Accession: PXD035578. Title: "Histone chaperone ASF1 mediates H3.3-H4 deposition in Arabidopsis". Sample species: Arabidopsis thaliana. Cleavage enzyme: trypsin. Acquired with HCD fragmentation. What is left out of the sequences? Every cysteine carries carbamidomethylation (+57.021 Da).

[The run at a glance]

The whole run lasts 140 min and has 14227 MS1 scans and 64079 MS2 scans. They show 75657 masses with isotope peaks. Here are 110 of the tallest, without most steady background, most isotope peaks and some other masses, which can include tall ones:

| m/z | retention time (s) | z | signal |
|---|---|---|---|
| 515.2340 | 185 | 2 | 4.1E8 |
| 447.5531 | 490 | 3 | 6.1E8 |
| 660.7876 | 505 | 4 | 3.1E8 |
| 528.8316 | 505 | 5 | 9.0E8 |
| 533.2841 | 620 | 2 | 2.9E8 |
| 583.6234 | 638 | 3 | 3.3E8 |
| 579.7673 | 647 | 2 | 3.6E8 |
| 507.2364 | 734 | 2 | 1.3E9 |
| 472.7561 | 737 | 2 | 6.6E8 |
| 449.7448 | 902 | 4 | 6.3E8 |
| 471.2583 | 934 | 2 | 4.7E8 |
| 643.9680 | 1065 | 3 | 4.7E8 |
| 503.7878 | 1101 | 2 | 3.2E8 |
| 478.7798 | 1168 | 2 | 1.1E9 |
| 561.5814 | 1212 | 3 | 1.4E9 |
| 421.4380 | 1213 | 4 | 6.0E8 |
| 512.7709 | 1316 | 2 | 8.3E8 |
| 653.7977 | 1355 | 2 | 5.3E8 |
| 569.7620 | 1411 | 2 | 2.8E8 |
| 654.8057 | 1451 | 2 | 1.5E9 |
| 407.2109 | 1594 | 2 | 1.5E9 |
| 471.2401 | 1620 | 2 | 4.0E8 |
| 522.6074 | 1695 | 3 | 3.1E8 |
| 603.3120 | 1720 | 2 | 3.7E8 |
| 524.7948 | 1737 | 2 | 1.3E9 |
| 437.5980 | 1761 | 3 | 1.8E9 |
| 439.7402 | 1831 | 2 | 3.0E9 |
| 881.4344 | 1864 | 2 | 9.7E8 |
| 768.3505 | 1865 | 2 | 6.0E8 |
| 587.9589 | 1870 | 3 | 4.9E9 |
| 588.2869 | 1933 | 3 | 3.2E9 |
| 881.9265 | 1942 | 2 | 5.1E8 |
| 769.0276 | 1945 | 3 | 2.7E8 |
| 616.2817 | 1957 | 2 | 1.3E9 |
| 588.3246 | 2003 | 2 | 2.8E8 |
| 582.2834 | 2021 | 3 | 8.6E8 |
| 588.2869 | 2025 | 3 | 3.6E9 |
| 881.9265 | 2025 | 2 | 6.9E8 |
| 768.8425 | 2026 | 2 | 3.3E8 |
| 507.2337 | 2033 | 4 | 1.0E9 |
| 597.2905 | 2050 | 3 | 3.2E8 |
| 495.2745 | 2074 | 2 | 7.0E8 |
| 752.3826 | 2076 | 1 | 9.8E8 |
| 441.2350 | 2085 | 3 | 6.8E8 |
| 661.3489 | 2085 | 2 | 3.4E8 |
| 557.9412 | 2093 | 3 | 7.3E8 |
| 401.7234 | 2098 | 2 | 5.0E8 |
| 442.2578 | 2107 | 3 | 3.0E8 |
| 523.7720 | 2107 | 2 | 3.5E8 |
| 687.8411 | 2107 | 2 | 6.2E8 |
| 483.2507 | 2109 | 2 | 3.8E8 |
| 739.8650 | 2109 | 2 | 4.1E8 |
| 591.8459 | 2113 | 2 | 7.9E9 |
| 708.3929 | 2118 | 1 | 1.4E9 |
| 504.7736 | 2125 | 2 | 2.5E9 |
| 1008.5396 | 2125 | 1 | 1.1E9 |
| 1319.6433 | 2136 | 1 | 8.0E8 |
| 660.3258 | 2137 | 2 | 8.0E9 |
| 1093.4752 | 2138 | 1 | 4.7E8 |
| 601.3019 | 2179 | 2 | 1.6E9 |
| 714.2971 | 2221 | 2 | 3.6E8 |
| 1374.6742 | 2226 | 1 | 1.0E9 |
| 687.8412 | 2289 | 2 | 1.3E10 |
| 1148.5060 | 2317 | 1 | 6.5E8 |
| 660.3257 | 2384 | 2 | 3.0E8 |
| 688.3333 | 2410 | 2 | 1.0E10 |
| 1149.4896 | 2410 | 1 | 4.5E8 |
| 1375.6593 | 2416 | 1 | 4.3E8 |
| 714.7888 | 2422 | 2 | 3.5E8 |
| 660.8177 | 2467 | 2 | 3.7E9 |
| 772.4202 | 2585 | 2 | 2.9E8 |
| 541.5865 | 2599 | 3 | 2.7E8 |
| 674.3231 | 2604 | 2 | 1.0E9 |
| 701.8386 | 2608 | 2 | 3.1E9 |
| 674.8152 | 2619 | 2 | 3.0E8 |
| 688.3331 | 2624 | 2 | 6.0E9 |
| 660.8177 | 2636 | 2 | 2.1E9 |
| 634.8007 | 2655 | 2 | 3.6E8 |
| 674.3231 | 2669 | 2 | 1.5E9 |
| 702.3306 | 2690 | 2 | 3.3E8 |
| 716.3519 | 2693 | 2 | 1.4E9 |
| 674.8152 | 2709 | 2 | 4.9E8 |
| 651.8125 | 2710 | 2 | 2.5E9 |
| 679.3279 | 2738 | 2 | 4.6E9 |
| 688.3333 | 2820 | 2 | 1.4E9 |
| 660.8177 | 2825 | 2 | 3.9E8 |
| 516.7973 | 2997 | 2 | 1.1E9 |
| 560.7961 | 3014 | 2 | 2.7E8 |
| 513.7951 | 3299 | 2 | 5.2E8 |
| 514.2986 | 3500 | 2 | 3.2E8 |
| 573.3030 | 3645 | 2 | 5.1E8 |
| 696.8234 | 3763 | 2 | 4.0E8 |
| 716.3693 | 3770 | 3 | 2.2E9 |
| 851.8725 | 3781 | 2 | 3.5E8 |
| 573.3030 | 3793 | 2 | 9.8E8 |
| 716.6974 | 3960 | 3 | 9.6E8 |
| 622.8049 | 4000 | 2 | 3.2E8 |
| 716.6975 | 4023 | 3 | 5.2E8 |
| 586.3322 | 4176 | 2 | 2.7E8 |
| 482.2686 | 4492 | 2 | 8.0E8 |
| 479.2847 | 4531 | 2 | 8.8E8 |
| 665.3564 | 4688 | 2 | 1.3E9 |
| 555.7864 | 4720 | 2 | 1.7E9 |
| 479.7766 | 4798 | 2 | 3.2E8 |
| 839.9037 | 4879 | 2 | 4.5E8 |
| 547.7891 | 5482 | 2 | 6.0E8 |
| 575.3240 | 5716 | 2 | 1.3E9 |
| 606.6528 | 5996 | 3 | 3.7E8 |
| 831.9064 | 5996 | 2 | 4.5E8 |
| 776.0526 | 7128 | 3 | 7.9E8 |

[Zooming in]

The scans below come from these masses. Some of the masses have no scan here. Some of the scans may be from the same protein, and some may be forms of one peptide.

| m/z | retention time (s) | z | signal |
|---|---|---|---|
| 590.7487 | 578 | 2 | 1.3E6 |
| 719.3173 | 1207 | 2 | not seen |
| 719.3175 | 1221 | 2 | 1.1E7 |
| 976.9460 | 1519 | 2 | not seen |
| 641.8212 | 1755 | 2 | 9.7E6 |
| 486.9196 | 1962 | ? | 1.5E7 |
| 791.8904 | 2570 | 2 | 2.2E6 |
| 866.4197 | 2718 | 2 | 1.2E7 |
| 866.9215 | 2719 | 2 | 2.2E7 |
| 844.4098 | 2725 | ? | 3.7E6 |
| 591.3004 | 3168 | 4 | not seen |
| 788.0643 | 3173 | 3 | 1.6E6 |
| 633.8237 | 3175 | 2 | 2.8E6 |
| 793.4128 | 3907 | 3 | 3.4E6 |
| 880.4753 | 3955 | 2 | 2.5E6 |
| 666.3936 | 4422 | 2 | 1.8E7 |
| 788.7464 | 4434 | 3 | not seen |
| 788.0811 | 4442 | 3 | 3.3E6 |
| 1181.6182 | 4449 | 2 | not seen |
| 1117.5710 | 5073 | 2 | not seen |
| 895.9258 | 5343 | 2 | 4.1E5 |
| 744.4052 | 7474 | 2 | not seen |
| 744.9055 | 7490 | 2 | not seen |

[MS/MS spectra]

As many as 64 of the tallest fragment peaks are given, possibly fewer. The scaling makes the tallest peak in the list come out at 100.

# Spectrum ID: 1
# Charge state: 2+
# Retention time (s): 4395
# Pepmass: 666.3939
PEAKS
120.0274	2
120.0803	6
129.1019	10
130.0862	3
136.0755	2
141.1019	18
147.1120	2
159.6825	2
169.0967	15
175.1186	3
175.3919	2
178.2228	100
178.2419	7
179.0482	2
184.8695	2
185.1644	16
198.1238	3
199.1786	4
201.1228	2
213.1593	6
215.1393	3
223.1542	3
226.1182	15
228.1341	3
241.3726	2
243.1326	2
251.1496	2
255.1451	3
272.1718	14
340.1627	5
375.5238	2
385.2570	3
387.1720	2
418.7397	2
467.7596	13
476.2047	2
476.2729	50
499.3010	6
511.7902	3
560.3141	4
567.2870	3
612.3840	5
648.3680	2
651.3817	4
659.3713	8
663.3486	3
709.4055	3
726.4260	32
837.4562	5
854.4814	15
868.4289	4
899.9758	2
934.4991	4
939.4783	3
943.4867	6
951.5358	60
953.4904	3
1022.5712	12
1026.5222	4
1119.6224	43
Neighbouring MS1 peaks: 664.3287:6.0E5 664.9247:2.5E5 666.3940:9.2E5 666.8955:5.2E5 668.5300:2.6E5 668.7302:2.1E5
Likeliest peptide: VIPAPQNLNIPR
P(correct): 0.99
Protein: Ubinuclein-1 (UBN1, Q8RX78)
Assignments: 141.10 = int PA-CO, 169.10 = int PA, 175.12 = y1, 185.16 = a2, 198.12 = int PQ-CO, 213.16 = b2, 226.12 = int PQ, 228.13 = int NL, 255.15 = y2-NH3, 272.17 = y2, 340.16 = int PQN, 385.26 = y3, 467.76 = y8-NH3(2+), 476.27 = y8(2+), 499.30 = y4, 511.79 = y9(2+), 560.31 = y10(2+), 567.29 = int PQNLN, 612.38 = y5, 709.41 = y6-NH3, 726.43 = y6, 837.46 = y7-NH3, 854.48 = y7, 934.50 = y8-NH3, 951.54 = y8, 1022.57 = y9, 1119.62 = y10

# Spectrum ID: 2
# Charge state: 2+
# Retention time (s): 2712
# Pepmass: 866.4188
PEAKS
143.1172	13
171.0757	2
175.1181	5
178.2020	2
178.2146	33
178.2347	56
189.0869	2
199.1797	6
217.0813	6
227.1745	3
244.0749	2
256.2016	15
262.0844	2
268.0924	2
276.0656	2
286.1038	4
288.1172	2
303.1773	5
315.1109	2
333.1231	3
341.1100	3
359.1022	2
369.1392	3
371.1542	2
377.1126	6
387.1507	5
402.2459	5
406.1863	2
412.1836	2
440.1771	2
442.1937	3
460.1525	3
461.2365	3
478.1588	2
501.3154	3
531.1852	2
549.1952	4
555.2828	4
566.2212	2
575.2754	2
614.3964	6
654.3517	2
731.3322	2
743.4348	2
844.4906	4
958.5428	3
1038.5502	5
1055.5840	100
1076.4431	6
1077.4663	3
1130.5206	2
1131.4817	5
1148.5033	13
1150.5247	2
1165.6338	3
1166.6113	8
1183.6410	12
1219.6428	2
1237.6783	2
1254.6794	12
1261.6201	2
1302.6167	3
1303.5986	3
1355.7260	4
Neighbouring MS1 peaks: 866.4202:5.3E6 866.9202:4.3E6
Likeliest peptide: TDCTAQPNTELVVQR
P(correct): 0.99
Protein: Ubinuclein-1 (UBN1, Q8RX78)
Assignments: 175.12 = y1, 189.09 = a2, 217.08 = b2, 244.07 = int CT-H2O, 262.08 = int CT, 276.07 = int DC, 303.18 = y2, 315.11 = int CTA-H2O, 333.12 = int CTA, 359.10 = b3-H2O, 377.11 = b3, 402.25 = y3, 442.19 = int PNTE, 460.15 = b4-H2O, 478.16 = b4, 501.32 = y4, 531.19 = b5-H2O, 549.20 = b5, 614.40 = y5, 743.43 = y6, 844.49 = y7, 1038.55 = y9-NH3, 1055.58 = y9, 1165.63 = y10-H2O, 1166.61 = y10-NH3, 1183.64 = y10, 1254.68 = y11, 1355.73 = y12

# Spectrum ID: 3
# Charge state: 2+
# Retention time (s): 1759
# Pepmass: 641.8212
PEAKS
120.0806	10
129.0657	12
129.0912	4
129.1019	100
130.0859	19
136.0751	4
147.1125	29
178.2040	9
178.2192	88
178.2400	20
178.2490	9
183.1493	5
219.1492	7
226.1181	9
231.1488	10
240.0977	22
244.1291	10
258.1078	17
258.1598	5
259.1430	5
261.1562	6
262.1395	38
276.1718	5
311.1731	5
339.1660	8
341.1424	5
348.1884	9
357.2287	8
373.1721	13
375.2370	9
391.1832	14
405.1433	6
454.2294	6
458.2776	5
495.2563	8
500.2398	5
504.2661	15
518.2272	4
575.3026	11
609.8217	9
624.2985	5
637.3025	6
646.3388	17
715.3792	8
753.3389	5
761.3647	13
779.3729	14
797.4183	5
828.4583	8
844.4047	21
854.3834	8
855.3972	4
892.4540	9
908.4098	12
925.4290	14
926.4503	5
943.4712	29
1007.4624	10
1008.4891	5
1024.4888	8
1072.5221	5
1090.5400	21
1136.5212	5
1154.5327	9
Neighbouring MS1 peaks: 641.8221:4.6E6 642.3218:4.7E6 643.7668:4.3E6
Likeliest peptide: KFVM[Oxidation]DAALEDK
P(correct): 0.99
Protein: Ubinuclein-1 (UBN1, Q8RX78)
Assignments: 120.08 = F immonium, 129.10 = y1-H2O, 130.09 = y1-NH3, 147.11 = y1, 244.13 = y2-H2O, 258.11 = int DAA, 258.16 = b2-H2O, 259.14 = b2-NH3, 262.14 = y2, 276.17 = b2, 357.23 = b3-H2O, 373.17 = y3-H2O, 375.24 = b3, 391.18 = y3, 405.14 = int M[Oxidation]DAA, 458.28 = b4-CH4SO, 504.27 = y4, 575.30 = y5, 609.82 = precursor-CH4SO(2+), 637.30 = b5, 646.34 = y6, 715.38 = b7-CH4SO, 761.36 = y7, 779.37 = b7, 828.46 = b8-CH4SO, 844.40 = y8-CH4SO, 892.45 = b8, 908.41 = y8, 943.47 = y9-CH4SO, 1007.46 = y9, 1072.52 = b10-CH4SO, 1090.54 = y10-CH4SO, 1136.52 = b10, 1154.53 = y10

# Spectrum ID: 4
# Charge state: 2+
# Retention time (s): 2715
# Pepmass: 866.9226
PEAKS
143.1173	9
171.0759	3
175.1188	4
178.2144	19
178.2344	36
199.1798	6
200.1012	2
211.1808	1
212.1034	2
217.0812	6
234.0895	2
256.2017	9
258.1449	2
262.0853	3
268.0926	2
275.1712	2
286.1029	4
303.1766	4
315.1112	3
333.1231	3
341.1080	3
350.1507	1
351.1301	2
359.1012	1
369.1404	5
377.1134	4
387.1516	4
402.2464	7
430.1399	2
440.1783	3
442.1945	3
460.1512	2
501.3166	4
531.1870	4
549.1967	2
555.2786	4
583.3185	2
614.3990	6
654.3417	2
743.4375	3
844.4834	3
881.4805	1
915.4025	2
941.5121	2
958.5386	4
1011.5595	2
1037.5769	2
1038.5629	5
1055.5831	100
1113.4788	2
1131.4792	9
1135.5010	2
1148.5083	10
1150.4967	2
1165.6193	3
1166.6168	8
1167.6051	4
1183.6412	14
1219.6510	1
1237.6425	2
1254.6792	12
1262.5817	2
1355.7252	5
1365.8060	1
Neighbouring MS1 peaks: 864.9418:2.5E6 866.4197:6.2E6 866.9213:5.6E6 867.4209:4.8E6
Likeliest peptide: TDCTAQPNTELVVQR at M+1
P(correct): 0.99
Protein: Ubinuclein-1 (UBN1, Q8RX78)
Assignments: 175.12 = y1, 200.10 = int AQ, 212.10 = int PN, 217.08 = b2, 234.09 = int CT-CO, 262.09 = int CT, 303.18 = y2, 315.11 = int CTA-H2O, 333.12 = int CTA, 359.10 = b3-H2O, 377.11 = b3, 402.25 = y3, 442.19 = int PNTE, 460.15 = b4-H2O, 501.32 = y4, 531.19 = b5-H2O, 549.20 = b5, 555.28 = int PNTEL, 583.32 = y10-H2O(2+), 614.40 = y5, 654.34 = int PNTELV, 743.44 = y6, 844.48 = y7, 941.51 = y8-NH3, 958.54 = y8, 1037.58 = y9-H2O, 1038.56 = y9-NH3, 1055.58 = y9, 1165.62 = y10-H2O, 1166.62 = y10-NH3, 1183.64 = y10, 1237.64 = y11-NH3, 1254.68 = y11, 1355.73 = y12

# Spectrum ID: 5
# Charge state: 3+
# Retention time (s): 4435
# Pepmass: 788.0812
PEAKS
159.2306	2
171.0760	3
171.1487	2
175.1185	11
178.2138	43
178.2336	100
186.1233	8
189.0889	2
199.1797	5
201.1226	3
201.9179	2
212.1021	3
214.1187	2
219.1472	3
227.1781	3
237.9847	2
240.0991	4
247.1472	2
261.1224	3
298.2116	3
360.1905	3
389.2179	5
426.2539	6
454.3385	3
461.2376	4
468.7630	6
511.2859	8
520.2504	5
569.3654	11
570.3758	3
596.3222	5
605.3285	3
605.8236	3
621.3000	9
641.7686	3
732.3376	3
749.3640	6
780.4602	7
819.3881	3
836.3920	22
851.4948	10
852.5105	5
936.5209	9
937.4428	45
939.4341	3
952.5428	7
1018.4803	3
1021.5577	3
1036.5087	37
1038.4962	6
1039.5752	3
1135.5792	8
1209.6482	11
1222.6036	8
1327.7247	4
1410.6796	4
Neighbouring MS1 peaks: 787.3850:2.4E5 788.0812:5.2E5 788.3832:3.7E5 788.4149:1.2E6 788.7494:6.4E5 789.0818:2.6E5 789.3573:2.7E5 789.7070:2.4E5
Likeliest peptide: KLIVDPNATSTSVVTSQTMVDR
P(correct): 0.99
Protein: Ubinuclein-1 (UBN1, Q8RX78)
Assignments: 175.12 = y1, 201.12 = int VT, 212.10 = int PN, 389.22 = y3, 426.25 = b8(2+), 454.34 = b4, 511.29 = b10-H2O(2+), 520.25 = y4, 569.37 = b5, 605.33 = b12-H2O(2+), 605.82 = b12-NH3(2+), 621.30 = y5, 732.34 = y6-NH3, 749.36 = y6, 780.46 = b7, 836.39 = y7, 851.49 = b8, 937.44 = y8, 952.54 = b9, 1018.48 = y9-H2O, 1021.56 = b10-H2O, 1036.51 = y9, 1039.58 = b10, 1135.58 = y10, 1209.65 = b12-H2O, 1222.60 = y11, 1410.68 = y13

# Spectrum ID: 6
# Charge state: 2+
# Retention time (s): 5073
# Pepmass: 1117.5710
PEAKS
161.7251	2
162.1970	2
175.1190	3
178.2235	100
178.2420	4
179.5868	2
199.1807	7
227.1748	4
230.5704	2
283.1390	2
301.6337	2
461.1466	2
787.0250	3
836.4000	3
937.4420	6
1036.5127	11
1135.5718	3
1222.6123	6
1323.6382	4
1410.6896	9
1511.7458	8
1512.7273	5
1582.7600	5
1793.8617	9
Relative to scan 5, the neutral mass is about 128.09 Da lighter. Shared peaks include that scan's y1, y7, y8, y9, y10, y11 and y13.
Likeliest peptide: LIVDPNATSTSVVTSQTMVDR
P(correct): 0.99
Protein: Ubinuclein-1 (UBN1, Q8RX78)
Assignments: 175.12 = y1, 199.18 = a2, 227.17 = b2, 283.14 = int PNA, 836.40 = y7, 937.44 = y8, 1036.51 = y9, 1135.57 = y10, 1222.61 = y11, 1323.64 = y12, 1410.69 = y13, 1511.75 = y14, 1582.76 = y15, 1793.86 = y17

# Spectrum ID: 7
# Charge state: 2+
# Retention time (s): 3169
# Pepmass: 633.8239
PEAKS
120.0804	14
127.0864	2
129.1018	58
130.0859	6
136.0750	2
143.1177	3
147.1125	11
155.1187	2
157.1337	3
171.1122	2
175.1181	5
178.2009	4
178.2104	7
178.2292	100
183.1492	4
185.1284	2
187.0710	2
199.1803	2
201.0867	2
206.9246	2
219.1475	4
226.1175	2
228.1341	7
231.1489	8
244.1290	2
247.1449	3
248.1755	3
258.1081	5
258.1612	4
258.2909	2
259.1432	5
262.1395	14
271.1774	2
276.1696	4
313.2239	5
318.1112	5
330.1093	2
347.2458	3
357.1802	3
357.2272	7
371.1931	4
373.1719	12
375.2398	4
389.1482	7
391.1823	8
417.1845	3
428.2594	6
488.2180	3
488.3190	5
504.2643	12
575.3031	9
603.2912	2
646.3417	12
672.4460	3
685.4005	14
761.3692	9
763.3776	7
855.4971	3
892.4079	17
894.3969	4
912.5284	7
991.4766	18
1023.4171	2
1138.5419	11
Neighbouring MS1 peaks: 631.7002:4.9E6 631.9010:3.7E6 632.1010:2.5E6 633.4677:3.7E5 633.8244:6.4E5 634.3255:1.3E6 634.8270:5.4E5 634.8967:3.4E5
Compared with scan 3, the neutral mass is about 15.99 Da lighter. The peaks in common include that scan's b3, y1, y2, y3, y4, y5, y6 and y7. Moved by the same mass: that scan's b7 to 763.38, y8 to 892.41, y9 to 991.48, y10 to 1138.54.
Likeliest peptide: KFVMDAALEDK
P(correct): 0.99
Protein: Ubinuclein-1 (UBN1, Q8RX78)
Assignments: 120.08 = F immonium, 129.10 = y1-H2O, 130.09 = y1-NH3, 147.11 = y1, 244.13 = y2-H2O, 248.18 = a2, 258.11 = int DAA, 258.16 = b2-H2O, 259.14 = b2-NH3, 262.14 = y2, 276.17 = b2, 318.11 = int MDA, 347.25 = a3, 357.23 = b3-H2O, 371.19 = int DAAL, 373.17 = y3-H2O, 375.24 = b3, 389.15 = int MDAA, 391.18 = y3, 504.26 = y4, 575.30 = y5, 603.29 = b5-H2O, 646.34 = y6, 761.37 = y7, 763.38 = b7, 892.41 = y8, 991.48 = y9, 1138.54 = y10

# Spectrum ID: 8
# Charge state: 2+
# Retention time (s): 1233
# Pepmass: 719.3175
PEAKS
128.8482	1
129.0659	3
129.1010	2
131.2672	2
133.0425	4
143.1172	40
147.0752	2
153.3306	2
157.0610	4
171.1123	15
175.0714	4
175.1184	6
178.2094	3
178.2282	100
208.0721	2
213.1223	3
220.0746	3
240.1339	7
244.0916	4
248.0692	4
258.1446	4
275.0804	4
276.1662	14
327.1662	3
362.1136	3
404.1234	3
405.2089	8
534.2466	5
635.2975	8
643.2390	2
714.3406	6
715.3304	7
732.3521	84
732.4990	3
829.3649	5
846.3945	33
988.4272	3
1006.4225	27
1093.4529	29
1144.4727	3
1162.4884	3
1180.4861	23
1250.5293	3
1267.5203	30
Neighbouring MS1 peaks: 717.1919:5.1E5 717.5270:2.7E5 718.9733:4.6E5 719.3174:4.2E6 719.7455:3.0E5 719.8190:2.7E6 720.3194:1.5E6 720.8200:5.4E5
Likeliest peptide: GISSSCNPTEETR
P(correct): 0.99
Protein: Ubinuclein-1 (UBN1, Q8RX78)
Assignments: 133.04 = C(cam) immonium, 143.12 = a2, 147.08 = int SS-CO, 157.06 = int SS-H2O, 171.11 = b2, 175.07 = int SS, 175.12 = y1, 220.07 = int SC-CO, 240.13 = b3-H2O, 248.07 = int SC, 258.14 = b3, 275.08 = int CN, 276.17 = y2, 327.17 = b4-H2O, 362.11 = int SCN, 405.21 = y3, 534.25 = y4, 635.30 = y5, 714.34 = y6-H2O, 715.33 = y6-NH3, 732.35 = y6, 829.36 = y7-NH3, 846.39 = y7, 1006.42 = y8, 1093.45 = y9, 1180.49 = y10, 1267.52 = y11

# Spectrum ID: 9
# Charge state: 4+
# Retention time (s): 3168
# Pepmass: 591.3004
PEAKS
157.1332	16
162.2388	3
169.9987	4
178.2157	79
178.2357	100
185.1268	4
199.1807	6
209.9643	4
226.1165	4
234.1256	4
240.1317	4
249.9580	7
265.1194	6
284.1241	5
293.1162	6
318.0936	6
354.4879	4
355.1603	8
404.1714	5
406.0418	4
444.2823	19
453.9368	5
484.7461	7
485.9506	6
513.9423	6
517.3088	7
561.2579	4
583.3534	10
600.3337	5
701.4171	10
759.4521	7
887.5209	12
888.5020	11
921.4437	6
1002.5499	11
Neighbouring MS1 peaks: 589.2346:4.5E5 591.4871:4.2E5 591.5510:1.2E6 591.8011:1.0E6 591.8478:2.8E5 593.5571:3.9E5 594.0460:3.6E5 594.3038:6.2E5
Likeliest peptide: AIKPEGATSDDFQDSVEKPSLK
P(correct): 0.60
Protein: Ubinuclein-1 (UBN1, Q8RX78), if the peptide is right
Assignments: 157.13 = a2, 185.13 = b2, 444.28 = y4, 701.42 = y6, 887.52 = y8, 1002.55 = y9

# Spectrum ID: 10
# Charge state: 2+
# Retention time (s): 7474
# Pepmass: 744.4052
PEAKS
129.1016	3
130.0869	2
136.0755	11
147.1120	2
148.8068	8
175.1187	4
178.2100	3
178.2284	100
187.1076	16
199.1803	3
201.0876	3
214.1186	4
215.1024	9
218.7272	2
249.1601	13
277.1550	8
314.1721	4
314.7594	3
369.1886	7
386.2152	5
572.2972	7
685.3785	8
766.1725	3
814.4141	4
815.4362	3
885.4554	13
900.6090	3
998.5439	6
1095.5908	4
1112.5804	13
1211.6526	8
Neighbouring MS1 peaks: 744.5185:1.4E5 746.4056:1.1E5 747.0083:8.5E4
Likeliest peptide: LYVNLAELWPNR
P(correct): 0.99
Protein: Ubinuclein-1 (UBN1, Q8RX78)
Assignments: 136.08 = Y immonium, 175.12 = y1, 249.16 = a2, 277.16 = b2, 314.17 = int LAE, 369.19 = y3-NH3, 386.22 = y3, 572.30 = y4, 685.38 = y5, 814.41 = y6, 885.46 = y7, 998.54 = y8, 1112.58 = y9, 1211.65 = y10

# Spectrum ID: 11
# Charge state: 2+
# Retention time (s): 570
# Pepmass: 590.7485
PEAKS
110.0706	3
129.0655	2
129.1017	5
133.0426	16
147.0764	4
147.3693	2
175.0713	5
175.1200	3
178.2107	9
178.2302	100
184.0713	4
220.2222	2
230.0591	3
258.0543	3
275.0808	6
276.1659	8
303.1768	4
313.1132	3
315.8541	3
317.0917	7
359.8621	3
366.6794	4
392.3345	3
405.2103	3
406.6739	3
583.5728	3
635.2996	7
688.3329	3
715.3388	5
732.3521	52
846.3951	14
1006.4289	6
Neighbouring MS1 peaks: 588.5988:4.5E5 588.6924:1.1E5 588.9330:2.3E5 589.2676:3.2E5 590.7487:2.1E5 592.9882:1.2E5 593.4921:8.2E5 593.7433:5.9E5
Compared with scan 8, the neutral mass is about 257.14 Da lighter. The peaks in common include that scan's y1, y2, y3, y5, y6, y7 and y8.
Likeliest peptide: SSCNPTEETR
P(correct): 0.99
Protein: Ubinuclein-1 (UBN1, Q8RX78)
Assignments: 133.04 = C(cam) immonium, 147.08 = a2, 175.07 = b2, 175.12 = y1, 276.17 = y2, 317.09 = b3-H2O, 366.68 = y6(2+), 405.21 = y3, 635.30 = y5, 732.35 = y6, 846.40 = y7, 1006.43 = y8

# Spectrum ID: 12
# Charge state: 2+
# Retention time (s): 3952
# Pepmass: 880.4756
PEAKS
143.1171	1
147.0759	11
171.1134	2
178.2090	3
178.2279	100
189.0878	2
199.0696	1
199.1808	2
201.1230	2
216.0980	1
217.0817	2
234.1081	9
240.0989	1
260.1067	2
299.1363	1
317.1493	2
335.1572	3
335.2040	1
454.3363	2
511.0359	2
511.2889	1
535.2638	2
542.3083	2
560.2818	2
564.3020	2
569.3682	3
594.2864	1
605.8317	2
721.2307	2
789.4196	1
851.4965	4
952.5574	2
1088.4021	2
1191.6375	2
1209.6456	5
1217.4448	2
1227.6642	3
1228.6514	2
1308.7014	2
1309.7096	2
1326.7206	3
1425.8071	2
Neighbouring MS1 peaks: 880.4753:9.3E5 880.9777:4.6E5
Relative to scan 5, the neutral mass is about 602.29 Da lighter. The peaks in common include scan 5's b4, b5, b8 and b9. Shifted by that mass: scan 5's y6 to 147.08 (y1 here), y7 to 234.11 (y2 here), y8 to 335.16 (y3 here).
Likeliest peptide: KLIVDPNATSTSVVTSQ
P(correct): 0.99
Protein: Ubinuclein-1 (UBN1, Q8RX78)
Assignments: 147.08 = y1, 216.10 = y2-H2O, 217.08 = y2-NH3, 234.11 = y2, 317.15 = y3-H2O, 335.16 = y3, 454.34 = b4, 511.29 = b10-H2O(2+), 569.37 = b5, 851.50 = b8, 952.56 = b9, 1209.65 = b12-H2O, 1227.66 = b12, 1308.70 = b13-H2O, 1309.71 = b13-NH3, 1326.72 = b13, 1425.81 = b14

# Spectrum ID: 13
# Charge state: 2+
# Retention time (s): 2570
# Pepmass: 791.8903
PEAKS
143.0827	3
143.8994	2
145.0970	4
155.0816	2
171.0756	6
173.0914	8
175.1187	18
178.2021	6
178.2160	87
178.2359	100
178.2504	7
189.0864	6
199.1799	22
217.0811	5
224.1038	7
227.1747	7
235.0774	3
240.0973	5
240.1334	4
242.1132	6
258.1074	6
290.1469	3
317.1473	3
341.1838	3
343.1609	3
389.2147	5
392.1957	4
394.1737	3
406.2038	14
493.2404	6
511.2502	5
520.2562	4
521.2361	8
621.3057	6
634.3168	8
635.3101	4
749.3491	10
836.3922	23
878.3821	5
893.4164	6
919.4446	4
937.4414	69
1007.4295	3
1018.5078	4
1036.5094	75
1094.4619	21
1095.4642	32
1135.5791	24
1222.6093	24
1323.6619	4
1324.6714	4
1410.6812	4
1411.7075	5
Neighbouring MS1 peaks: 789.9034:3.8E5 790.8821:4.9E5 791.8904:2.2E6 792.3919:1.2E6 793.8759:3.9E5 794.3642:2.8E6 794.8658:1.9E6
Relative to scan 6, the neutral mass is about 651.36 Da lighter. Recurring here: scan 6's y1, y7, y8, y9, y10, y11, y12 and y13.
Likeliest peptide: ATSTSVVTSQTMVDR
P(correct): 0.99
Protein: Ubinuclein-1 (UBN1, Q8RX78)
Assignments: 145.10 = a2, 155.08 = b2-H2O, 171.08 = int TS-H2O, 173.09 = b2, 175.12 = y1, 189.09 = int TS, 242.11 = b3-H2O, 290.15 = y2, 317.15 = int TSQ, 343.16 = b4-H2O, 389.21 = y3, 520.26 = y4, 621.31 = y5, 836.39 = y7, 937.44 = y8, 1018.51 = y9-H2O, 1036.51 = y9, 1135.58 = y10, 1222.61 = y11, 1323.66 = y12, 1324.67 = y12 13C, 1410.68 = y13

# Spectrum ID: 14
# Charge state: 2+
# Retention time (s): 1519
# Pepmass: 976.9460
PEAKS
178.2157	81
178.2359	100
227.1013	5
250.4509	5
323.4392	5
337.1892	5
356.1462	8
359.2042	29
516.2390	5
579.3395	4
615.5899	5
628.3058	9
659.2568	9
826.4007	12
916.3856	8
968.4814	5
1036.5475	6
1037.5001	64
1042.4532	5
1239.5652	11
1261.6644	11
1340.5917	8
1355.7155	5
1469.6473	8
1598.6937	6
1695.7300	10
Likeliest peptide: [Acetyl]-SKPEETSDPNPTGPDPSR
P(correct): 0.99
Protein: Zinc finger CCCH domain-containing protein 67 (At5g63260, Q5RJC5)
Assignments: 337.19 = b3-H2O, 356.15 = int PEE, 359.20 = y3, 628.31 = y6, 826.40 = y8, 916.39 = b8, 1037.50 = y10, 1239.57 = y12, 1340.59 = y13, 1469.65 = y14, 1598.69 = y15, 1695.73 = y16

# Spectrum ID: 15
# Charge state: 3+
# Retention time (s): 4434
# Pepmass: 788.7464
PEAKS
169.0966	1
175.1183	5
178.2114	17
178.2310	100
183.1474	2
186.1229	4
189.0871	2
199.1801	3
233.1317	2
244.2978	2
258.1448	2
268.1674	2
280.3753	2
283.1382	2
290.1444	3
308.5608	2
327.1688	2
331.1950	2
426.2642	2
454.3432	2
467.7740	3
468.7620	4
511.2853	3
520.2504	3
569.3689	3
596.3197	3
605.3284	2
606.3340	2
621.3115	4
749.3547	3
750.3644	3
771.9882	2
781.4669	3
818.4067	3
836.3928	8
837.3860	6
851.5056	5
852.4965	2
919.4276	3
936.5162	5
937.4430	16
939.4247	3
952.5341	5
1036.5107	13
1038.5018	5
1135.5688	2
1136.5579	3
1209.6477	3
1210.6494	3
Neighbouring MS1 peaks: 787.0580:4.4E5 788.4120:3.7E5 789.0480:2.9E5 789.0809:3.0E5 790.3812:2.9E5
Likeliest peptide: KLIVDPNATSTSVVTSQTMVDR at M+2
P(correct): 0.98
Protein: Ubinuclein-1 (UBN1, Q8RX78)
Assignments: 175.12 = y1, 283.14 = int PNA, 290.14 = y2, 454.34 = b4, 467.77 = b9-H2O(2+), 511.29 = b10-H2O(2+), 520.25 = y4, 569.37 = b5, 605.33 = b12-H2O(2+), 621.31 = y5, 749.35 = y6, 750.36 = y6 13C, 836.39 = y7, 851.51 = b8, 919.43 = y8-H2O, 937.44 = y8, 952.53 = b9, 1036.51 = y9, 1135.57 = y10, 1209.65 = b12-H2O, 1210.65 = b12-NH3

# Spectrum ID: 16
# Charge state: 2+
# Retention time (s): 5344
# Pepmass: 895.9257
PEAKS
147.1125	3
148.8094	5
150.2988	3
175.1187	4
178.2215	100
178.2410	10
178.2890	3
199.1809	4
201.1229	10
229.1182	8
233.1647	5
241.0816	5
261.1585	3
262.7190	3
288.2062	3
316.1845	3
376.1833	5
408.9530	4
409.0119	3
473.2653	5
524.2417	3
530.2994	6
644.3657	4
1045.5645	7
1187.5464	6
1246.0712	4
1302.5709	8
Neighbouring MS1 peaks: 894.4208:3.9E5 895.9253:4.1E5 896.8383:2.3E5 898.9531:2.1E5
Likeliest peptide: DIFIDGLDEDQGPQTK
P(correct): 0.90
Protein: Ubinuclein-1 (UBN1, Q8RX78)
Assignments: 147.11 = y1, 201.12 = a2, 229.12 = b2, 376.18 = b3, 473.27 = y4, 530.30 = y5, 1187.55 = y11, 1302.57 = y12

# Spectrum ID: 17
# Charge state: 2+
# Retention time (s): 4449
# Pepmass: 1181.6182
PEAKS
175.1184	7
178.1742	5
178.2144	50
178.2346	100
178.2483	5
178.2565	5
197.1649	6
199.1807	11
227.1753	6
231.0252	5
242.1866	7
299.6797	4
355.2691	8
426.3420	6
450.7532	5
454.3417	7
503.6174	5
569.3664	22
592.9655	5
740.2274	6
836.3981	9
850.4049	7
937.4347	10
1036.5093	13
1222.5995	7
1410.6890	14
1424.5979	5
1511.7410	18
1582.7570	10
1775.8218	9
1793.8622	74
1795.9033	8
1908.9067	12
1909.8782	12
The same neutral mass as scan 5, in a different charge state and at about the same time. The peaks in common include that scan's b4, b5, y1, y7, y8, y9, y11 and y13.
Likeliest peptide: KLIVDPNATSTSVVTSQTMVDR
P(correct): 0.99
Protein: Ubinuclein-1 (UBN1, Q8RX78)
Assignments: 175.12 = y1, 199.18 = int LI-CO, 227.18 = int LI, 242.19 = b2, 355.27 = b3, 426.34 = a4, 454.34 = b4, 569.37 = b5, 836.40 = y7, 937.43 = y8, 1036.51 = y9, 1222.60 = y11, 1410.69 = y13, 1511.74 = y14, 1582.76 = y15, 1793.86 = y17, 1908.91 = y18

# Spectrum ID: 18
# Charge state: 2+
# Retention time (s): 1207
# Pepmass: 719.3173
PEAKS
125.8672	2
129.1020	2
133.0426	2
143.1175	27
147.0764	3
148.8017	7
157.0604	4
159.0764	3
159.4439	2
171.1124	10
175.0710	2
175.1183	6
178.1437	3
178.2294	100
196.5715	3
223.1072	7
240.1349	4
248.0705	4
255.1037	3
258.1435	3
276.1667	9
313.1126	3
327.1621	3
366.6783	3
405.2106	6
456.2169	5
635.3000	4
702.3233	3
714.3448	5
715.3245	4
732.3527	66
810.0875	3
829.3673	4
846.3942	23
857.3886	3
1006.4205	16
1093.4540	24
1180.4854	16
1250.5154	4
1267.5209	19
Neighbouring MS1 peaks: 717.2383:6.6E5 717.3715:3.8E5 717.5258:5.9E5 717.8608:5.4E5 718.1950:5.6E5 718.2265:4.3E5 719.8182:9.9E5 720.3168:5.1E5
Same precursor as scan 8 and at about the same time. The peaks in common include scan 8's y3, y5, y6, y7, y8, y9, y10 and y11.
Likeliest peptide: GISSSCNPTEETR
P(correct): 0.99
Protein: Ubinuclein-1 (UBN1, Q8RX78)
Assignments: 133.04 = C(cam) immonium, 143.12 = a2, 147.08 = int SS-CO, 157.06 = int SS-H2O, 171.11 = b2, 175.07 = int SS, 175.12 = y1, 240.13 = b3-H2O, 248.07 = int SC, 258.14 = b3, 276.17 = y2, 327.16 = b4-H2O, 366.68 = y6(2+), 405.21 = y3, 635.30 = y5, 714.34 = y6-H2O, 715.32 = y6-NH3, 732.35 = y6, 829.37 = y7-NH3, 846.39 = y7, 1006.42 = y8, 1093.45 = y9, 1180.49 = y10, 1267.52 = y11

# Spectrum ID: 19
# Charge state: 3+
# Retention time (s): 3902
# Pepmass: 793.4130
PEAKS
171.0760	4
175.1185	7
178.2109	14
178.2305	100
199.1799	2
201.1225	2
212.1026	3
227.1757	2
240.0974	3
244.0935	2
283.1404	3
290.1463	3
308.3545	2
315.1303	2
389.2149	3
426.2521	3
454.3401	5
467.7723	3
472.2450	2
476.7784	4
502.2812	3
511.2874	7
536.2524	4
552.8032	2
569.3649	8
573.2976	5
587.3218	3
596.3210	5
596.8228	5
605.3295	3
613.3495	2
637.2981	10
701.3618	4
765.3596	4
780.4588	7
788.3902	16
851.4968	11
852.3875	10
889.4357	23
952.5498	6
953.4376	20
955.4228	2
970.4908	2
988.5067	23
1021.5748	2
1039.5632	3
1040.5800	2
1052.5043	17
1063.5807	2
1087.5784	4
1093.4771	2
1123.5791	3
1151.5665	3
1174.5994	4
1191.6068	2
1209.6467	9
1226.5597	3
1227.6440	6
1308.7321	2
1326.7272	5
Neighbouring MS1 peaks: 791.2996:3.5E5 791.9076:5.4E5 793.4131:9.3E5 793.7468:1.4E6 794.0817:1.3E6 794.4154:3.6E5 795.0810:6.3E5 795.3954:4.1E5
Compared with scan 17, the neutral mass is about 16.00 Da heavier. The peaks in common include scan 17's b4, b5 and y1. Moved by the same mass: scan 17's y7 to 852.39, y8 to 953.44, y9 to 1052.50.
Likeliest peptide: KLIVDPNATSTSVVTSQTM[Oxidation]VDR
P(correct): 0.99
Protein: Ubinuclein-1 (UBN1, Q8RX78)
Assignments: 175.12 = y1, 283.14 = int PNA, 290.15 = y2, 389.21 = y3, 426.25 = b8(2+), 454.34 = b4, 467.77 = b9-H2O(2+), 476.78 = b9(2+), 511.29 = b10-H2O(2+), 536.25 = y4, 569.36 = b5, 573.30 = y5-CH4SO, 605.33 = b12-H2O(2+), 637.30 = y5, 701.36 = y6-CH4SO, 765.36 = y6, 780.46 = b7, 788.39 = y7-CH4SO, 851.50 = b8, 852.39 = y7, 889.44 = y8-CH4SO, 952.55 = b9, 953.44 = y8, 988.51 = y9-CH4SO, 1021.57 = b10-H2O, 1039.56 = b10, 1052.50 = y9, 1087.58 = y10-CH4SO, 1151.57 = y10, 1174.60 = y11-CH4SO, 1209.65 = b12-H2O, 1227.64 = b12, 1308.73 = b13-H2O, 1326.73 = b13

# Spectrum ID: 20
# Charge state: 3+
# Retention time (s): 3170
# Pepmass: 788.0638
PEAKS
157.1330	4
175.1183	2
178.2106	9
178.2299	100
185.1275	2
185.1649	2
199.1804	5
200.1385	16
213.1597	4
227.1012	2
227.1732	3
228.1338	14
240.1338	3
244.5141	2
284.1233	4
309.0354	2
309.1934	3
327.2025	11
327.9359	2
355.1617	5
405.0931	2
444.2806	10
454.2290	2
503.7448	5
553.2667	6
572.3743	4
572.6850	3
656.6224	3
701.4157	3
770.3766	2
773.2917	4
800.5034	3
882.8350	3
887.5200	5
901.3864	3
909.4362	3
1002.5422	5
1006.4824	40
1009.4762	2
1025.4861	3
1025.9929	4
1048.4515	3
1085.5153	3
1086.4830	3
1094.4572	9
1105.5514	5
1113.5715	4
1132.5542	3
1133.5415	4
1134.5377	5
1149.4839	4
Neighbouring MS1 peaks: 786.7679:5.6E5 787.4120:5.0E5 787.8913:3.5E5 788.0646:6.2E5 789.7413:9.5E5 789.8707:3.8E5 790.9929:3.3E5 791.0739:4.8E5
Likeliest peptide: AIKPEGATSDDFQDSVEKPSLK
P(correct): 0.90
Protein: Ubinuclein-1 (UBN1, Q8RX78)
Assignments: 157.13 = a2, 185.13 = b2, 444.28 = y4, 572.37 = y5, 701.42 = y6, 887.52 = y8, 1002.54 = y9, 1025.49 = y19(2+), 1025.99 = y19(2+) 13C, 1085.52 = b11, 1113.57 = y10-NH3

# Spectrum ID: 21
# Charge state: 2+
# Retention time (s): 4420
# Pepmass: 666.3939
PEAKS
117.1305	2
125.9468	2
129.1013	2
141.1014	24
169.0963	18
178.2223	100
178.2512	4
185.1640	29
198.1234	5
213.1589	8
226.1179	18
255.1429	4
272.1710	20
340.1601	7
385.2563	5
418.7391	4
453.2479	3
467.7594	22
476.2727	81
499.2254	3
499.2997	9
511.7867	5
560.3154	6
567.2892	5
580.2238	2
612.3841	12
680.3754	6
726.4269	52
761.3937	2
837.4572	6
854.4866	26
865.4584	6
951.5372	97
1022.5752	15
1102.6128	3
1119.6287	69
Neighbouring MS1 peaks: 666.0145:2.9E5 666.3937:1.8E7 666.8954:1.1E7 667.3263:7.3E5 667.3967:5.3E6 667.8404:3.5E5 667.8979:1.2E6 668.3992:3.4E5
Same precursor as scan 1 and at about the same time. Recurring here: scan 1's y6, y7, y8, y8(2+), y9, y9(2+), y10 and y10(2+).
Likeliest peptide: VIPAPQNLNIPR
P(correct): 0.99
Protein: Ubinuclein-1 (UBN1, Q8RX78)
Assignments: 141.10 = int PA-CO, 169.10 = int PA, 185.16 = a2, 198.12 = int PQ-CO, 213.16 = b2, 226.12 = int PQ, 255.14 = y2-NH3, 272.17 = y2, 340.16 = int PQN, 385.26 = y3, 453.25 = int PQNL, 467.76 = y8-NH3(2+), 476.27 = y8(2+), 499.30 = y4, 511.79 = y9(2+), 560.32 = y10(2+), 567.29 = int PQNLN, 612.38 = y5, 680.38 = int PQNLNI, 726.43 = y6, 837.46 = y7-NH3, 854.49 = y7, 951.54 = y8, 1022.58 = y9, 1119.63 = y10

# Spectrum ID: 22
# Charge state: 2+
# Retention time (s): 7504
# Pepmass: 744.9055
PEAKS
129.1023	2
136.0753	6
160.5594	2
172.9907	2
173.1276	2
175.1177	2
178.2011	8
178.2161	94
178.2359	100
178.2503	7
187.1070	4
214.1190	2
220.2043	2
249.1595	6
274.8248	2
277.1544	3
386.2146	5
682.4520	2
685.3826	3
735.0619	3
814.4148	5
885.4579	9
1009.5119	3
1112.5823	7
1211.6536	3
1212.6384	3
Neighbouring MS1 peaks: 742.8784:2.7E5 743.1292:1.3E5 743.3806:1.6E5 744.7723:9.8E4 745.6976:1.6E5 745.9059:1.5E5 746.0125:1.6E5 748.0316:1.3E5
Likeliest peptide: LYVNLAELWPNR at M+1
P(correct): 0.99
Protein: Ubinuclein-1 (UBN1, Q8RX78)
Assignments: 136.08 = Y immonium, 175.12 = y1, 249.16 = a2, 277.15 = b2, 386.21 = y3, 685.38 = y5, 814.41 = y6, 885.46 = y7, 1112.58 = y9, 1211.65 = y10

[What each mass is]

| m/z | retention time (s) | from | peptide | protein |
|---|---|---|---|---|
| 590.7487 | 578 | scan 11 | SSCNPTEETR | UBN1 |
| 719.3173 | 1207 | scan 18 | GISSSCNPTEETR | UBN1 |
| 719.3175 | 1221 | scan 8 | GISSSCNPTEETR | UBN1 |
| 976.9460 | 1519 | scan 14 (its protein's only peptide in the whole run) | [Acetyl]-SKPEETSDPNPTGPDPSR | At5g63260 (rests on one peptide) |
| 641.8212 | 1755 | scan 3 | KFVM[Oxidation]DAALEDK | UBN1 |
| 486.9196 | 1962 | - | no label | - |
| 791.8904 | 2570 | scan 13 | ATSTSVVTSQTMVDR | UBN1 |
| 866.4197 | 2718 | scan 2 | TDCTAQPNTELVVQR | UBN1 |
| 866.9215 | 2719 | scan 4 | TDCTAQPNTELVVQR at M+1 | UBN1 |
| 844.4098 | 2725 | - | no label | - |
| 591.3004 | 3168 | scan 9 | AIKPEGATSDDFQDSVEKPSLK (uncertain) | UBN1, if the peptide is right |
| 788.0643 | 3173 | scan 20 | AIKPEGATSDDFQDSVEKPSLK | UBN1 |
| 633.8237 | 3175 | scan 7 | KFVMDAALEDK | UBN1 |
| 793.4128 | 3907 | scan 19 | KLIVDPNATSTSVVTSQTM[Oxidation]VDR | UBN1 |
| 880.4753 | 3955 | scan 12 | KLIVDPNATSTSVVTSQ | UBN1 |
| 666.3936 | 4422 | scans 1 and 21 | VIPAPQNLNIPR | UBN1 |
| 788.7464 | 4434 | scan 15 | KLIVDPNATSTSVVTSQTMVDR at M+2 | UBN1 |
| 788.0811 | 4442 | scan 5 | KLIVDPNATSTSVVTSQTMVDR | UBN1 |
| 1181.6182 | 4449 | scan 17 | KLIVDPNATSTSVVTSQTMVDR | UBN1 |
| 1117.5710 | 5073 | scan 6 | LIVDPNATSTSVVTSQTMVDR | UBN1 |
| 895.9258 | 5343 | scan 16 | DIFIDGLDEDQGPQTK | UBN1 |
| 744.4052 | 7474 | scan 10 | LYVNLAELWPNR | UBN1 |
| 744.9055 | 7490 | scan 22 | LYVNLAELWPNR at M+1 | UBN1 |

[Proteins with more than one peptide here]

- Scans 1, 2, 3, 4, 5, 6, 7, 8, 10, 11, 12, 13, 15, 16, 17, 18, 19, 20, 21 and 22: 12 peptides of Ubinuclein-1 (UBN1, Q8RX78). These scans cover residues 459-491, 497-512, 514-525, 570-584, 591-612, 623-635 and 664-675 of its 684 residues. Scan 9 may belong here too.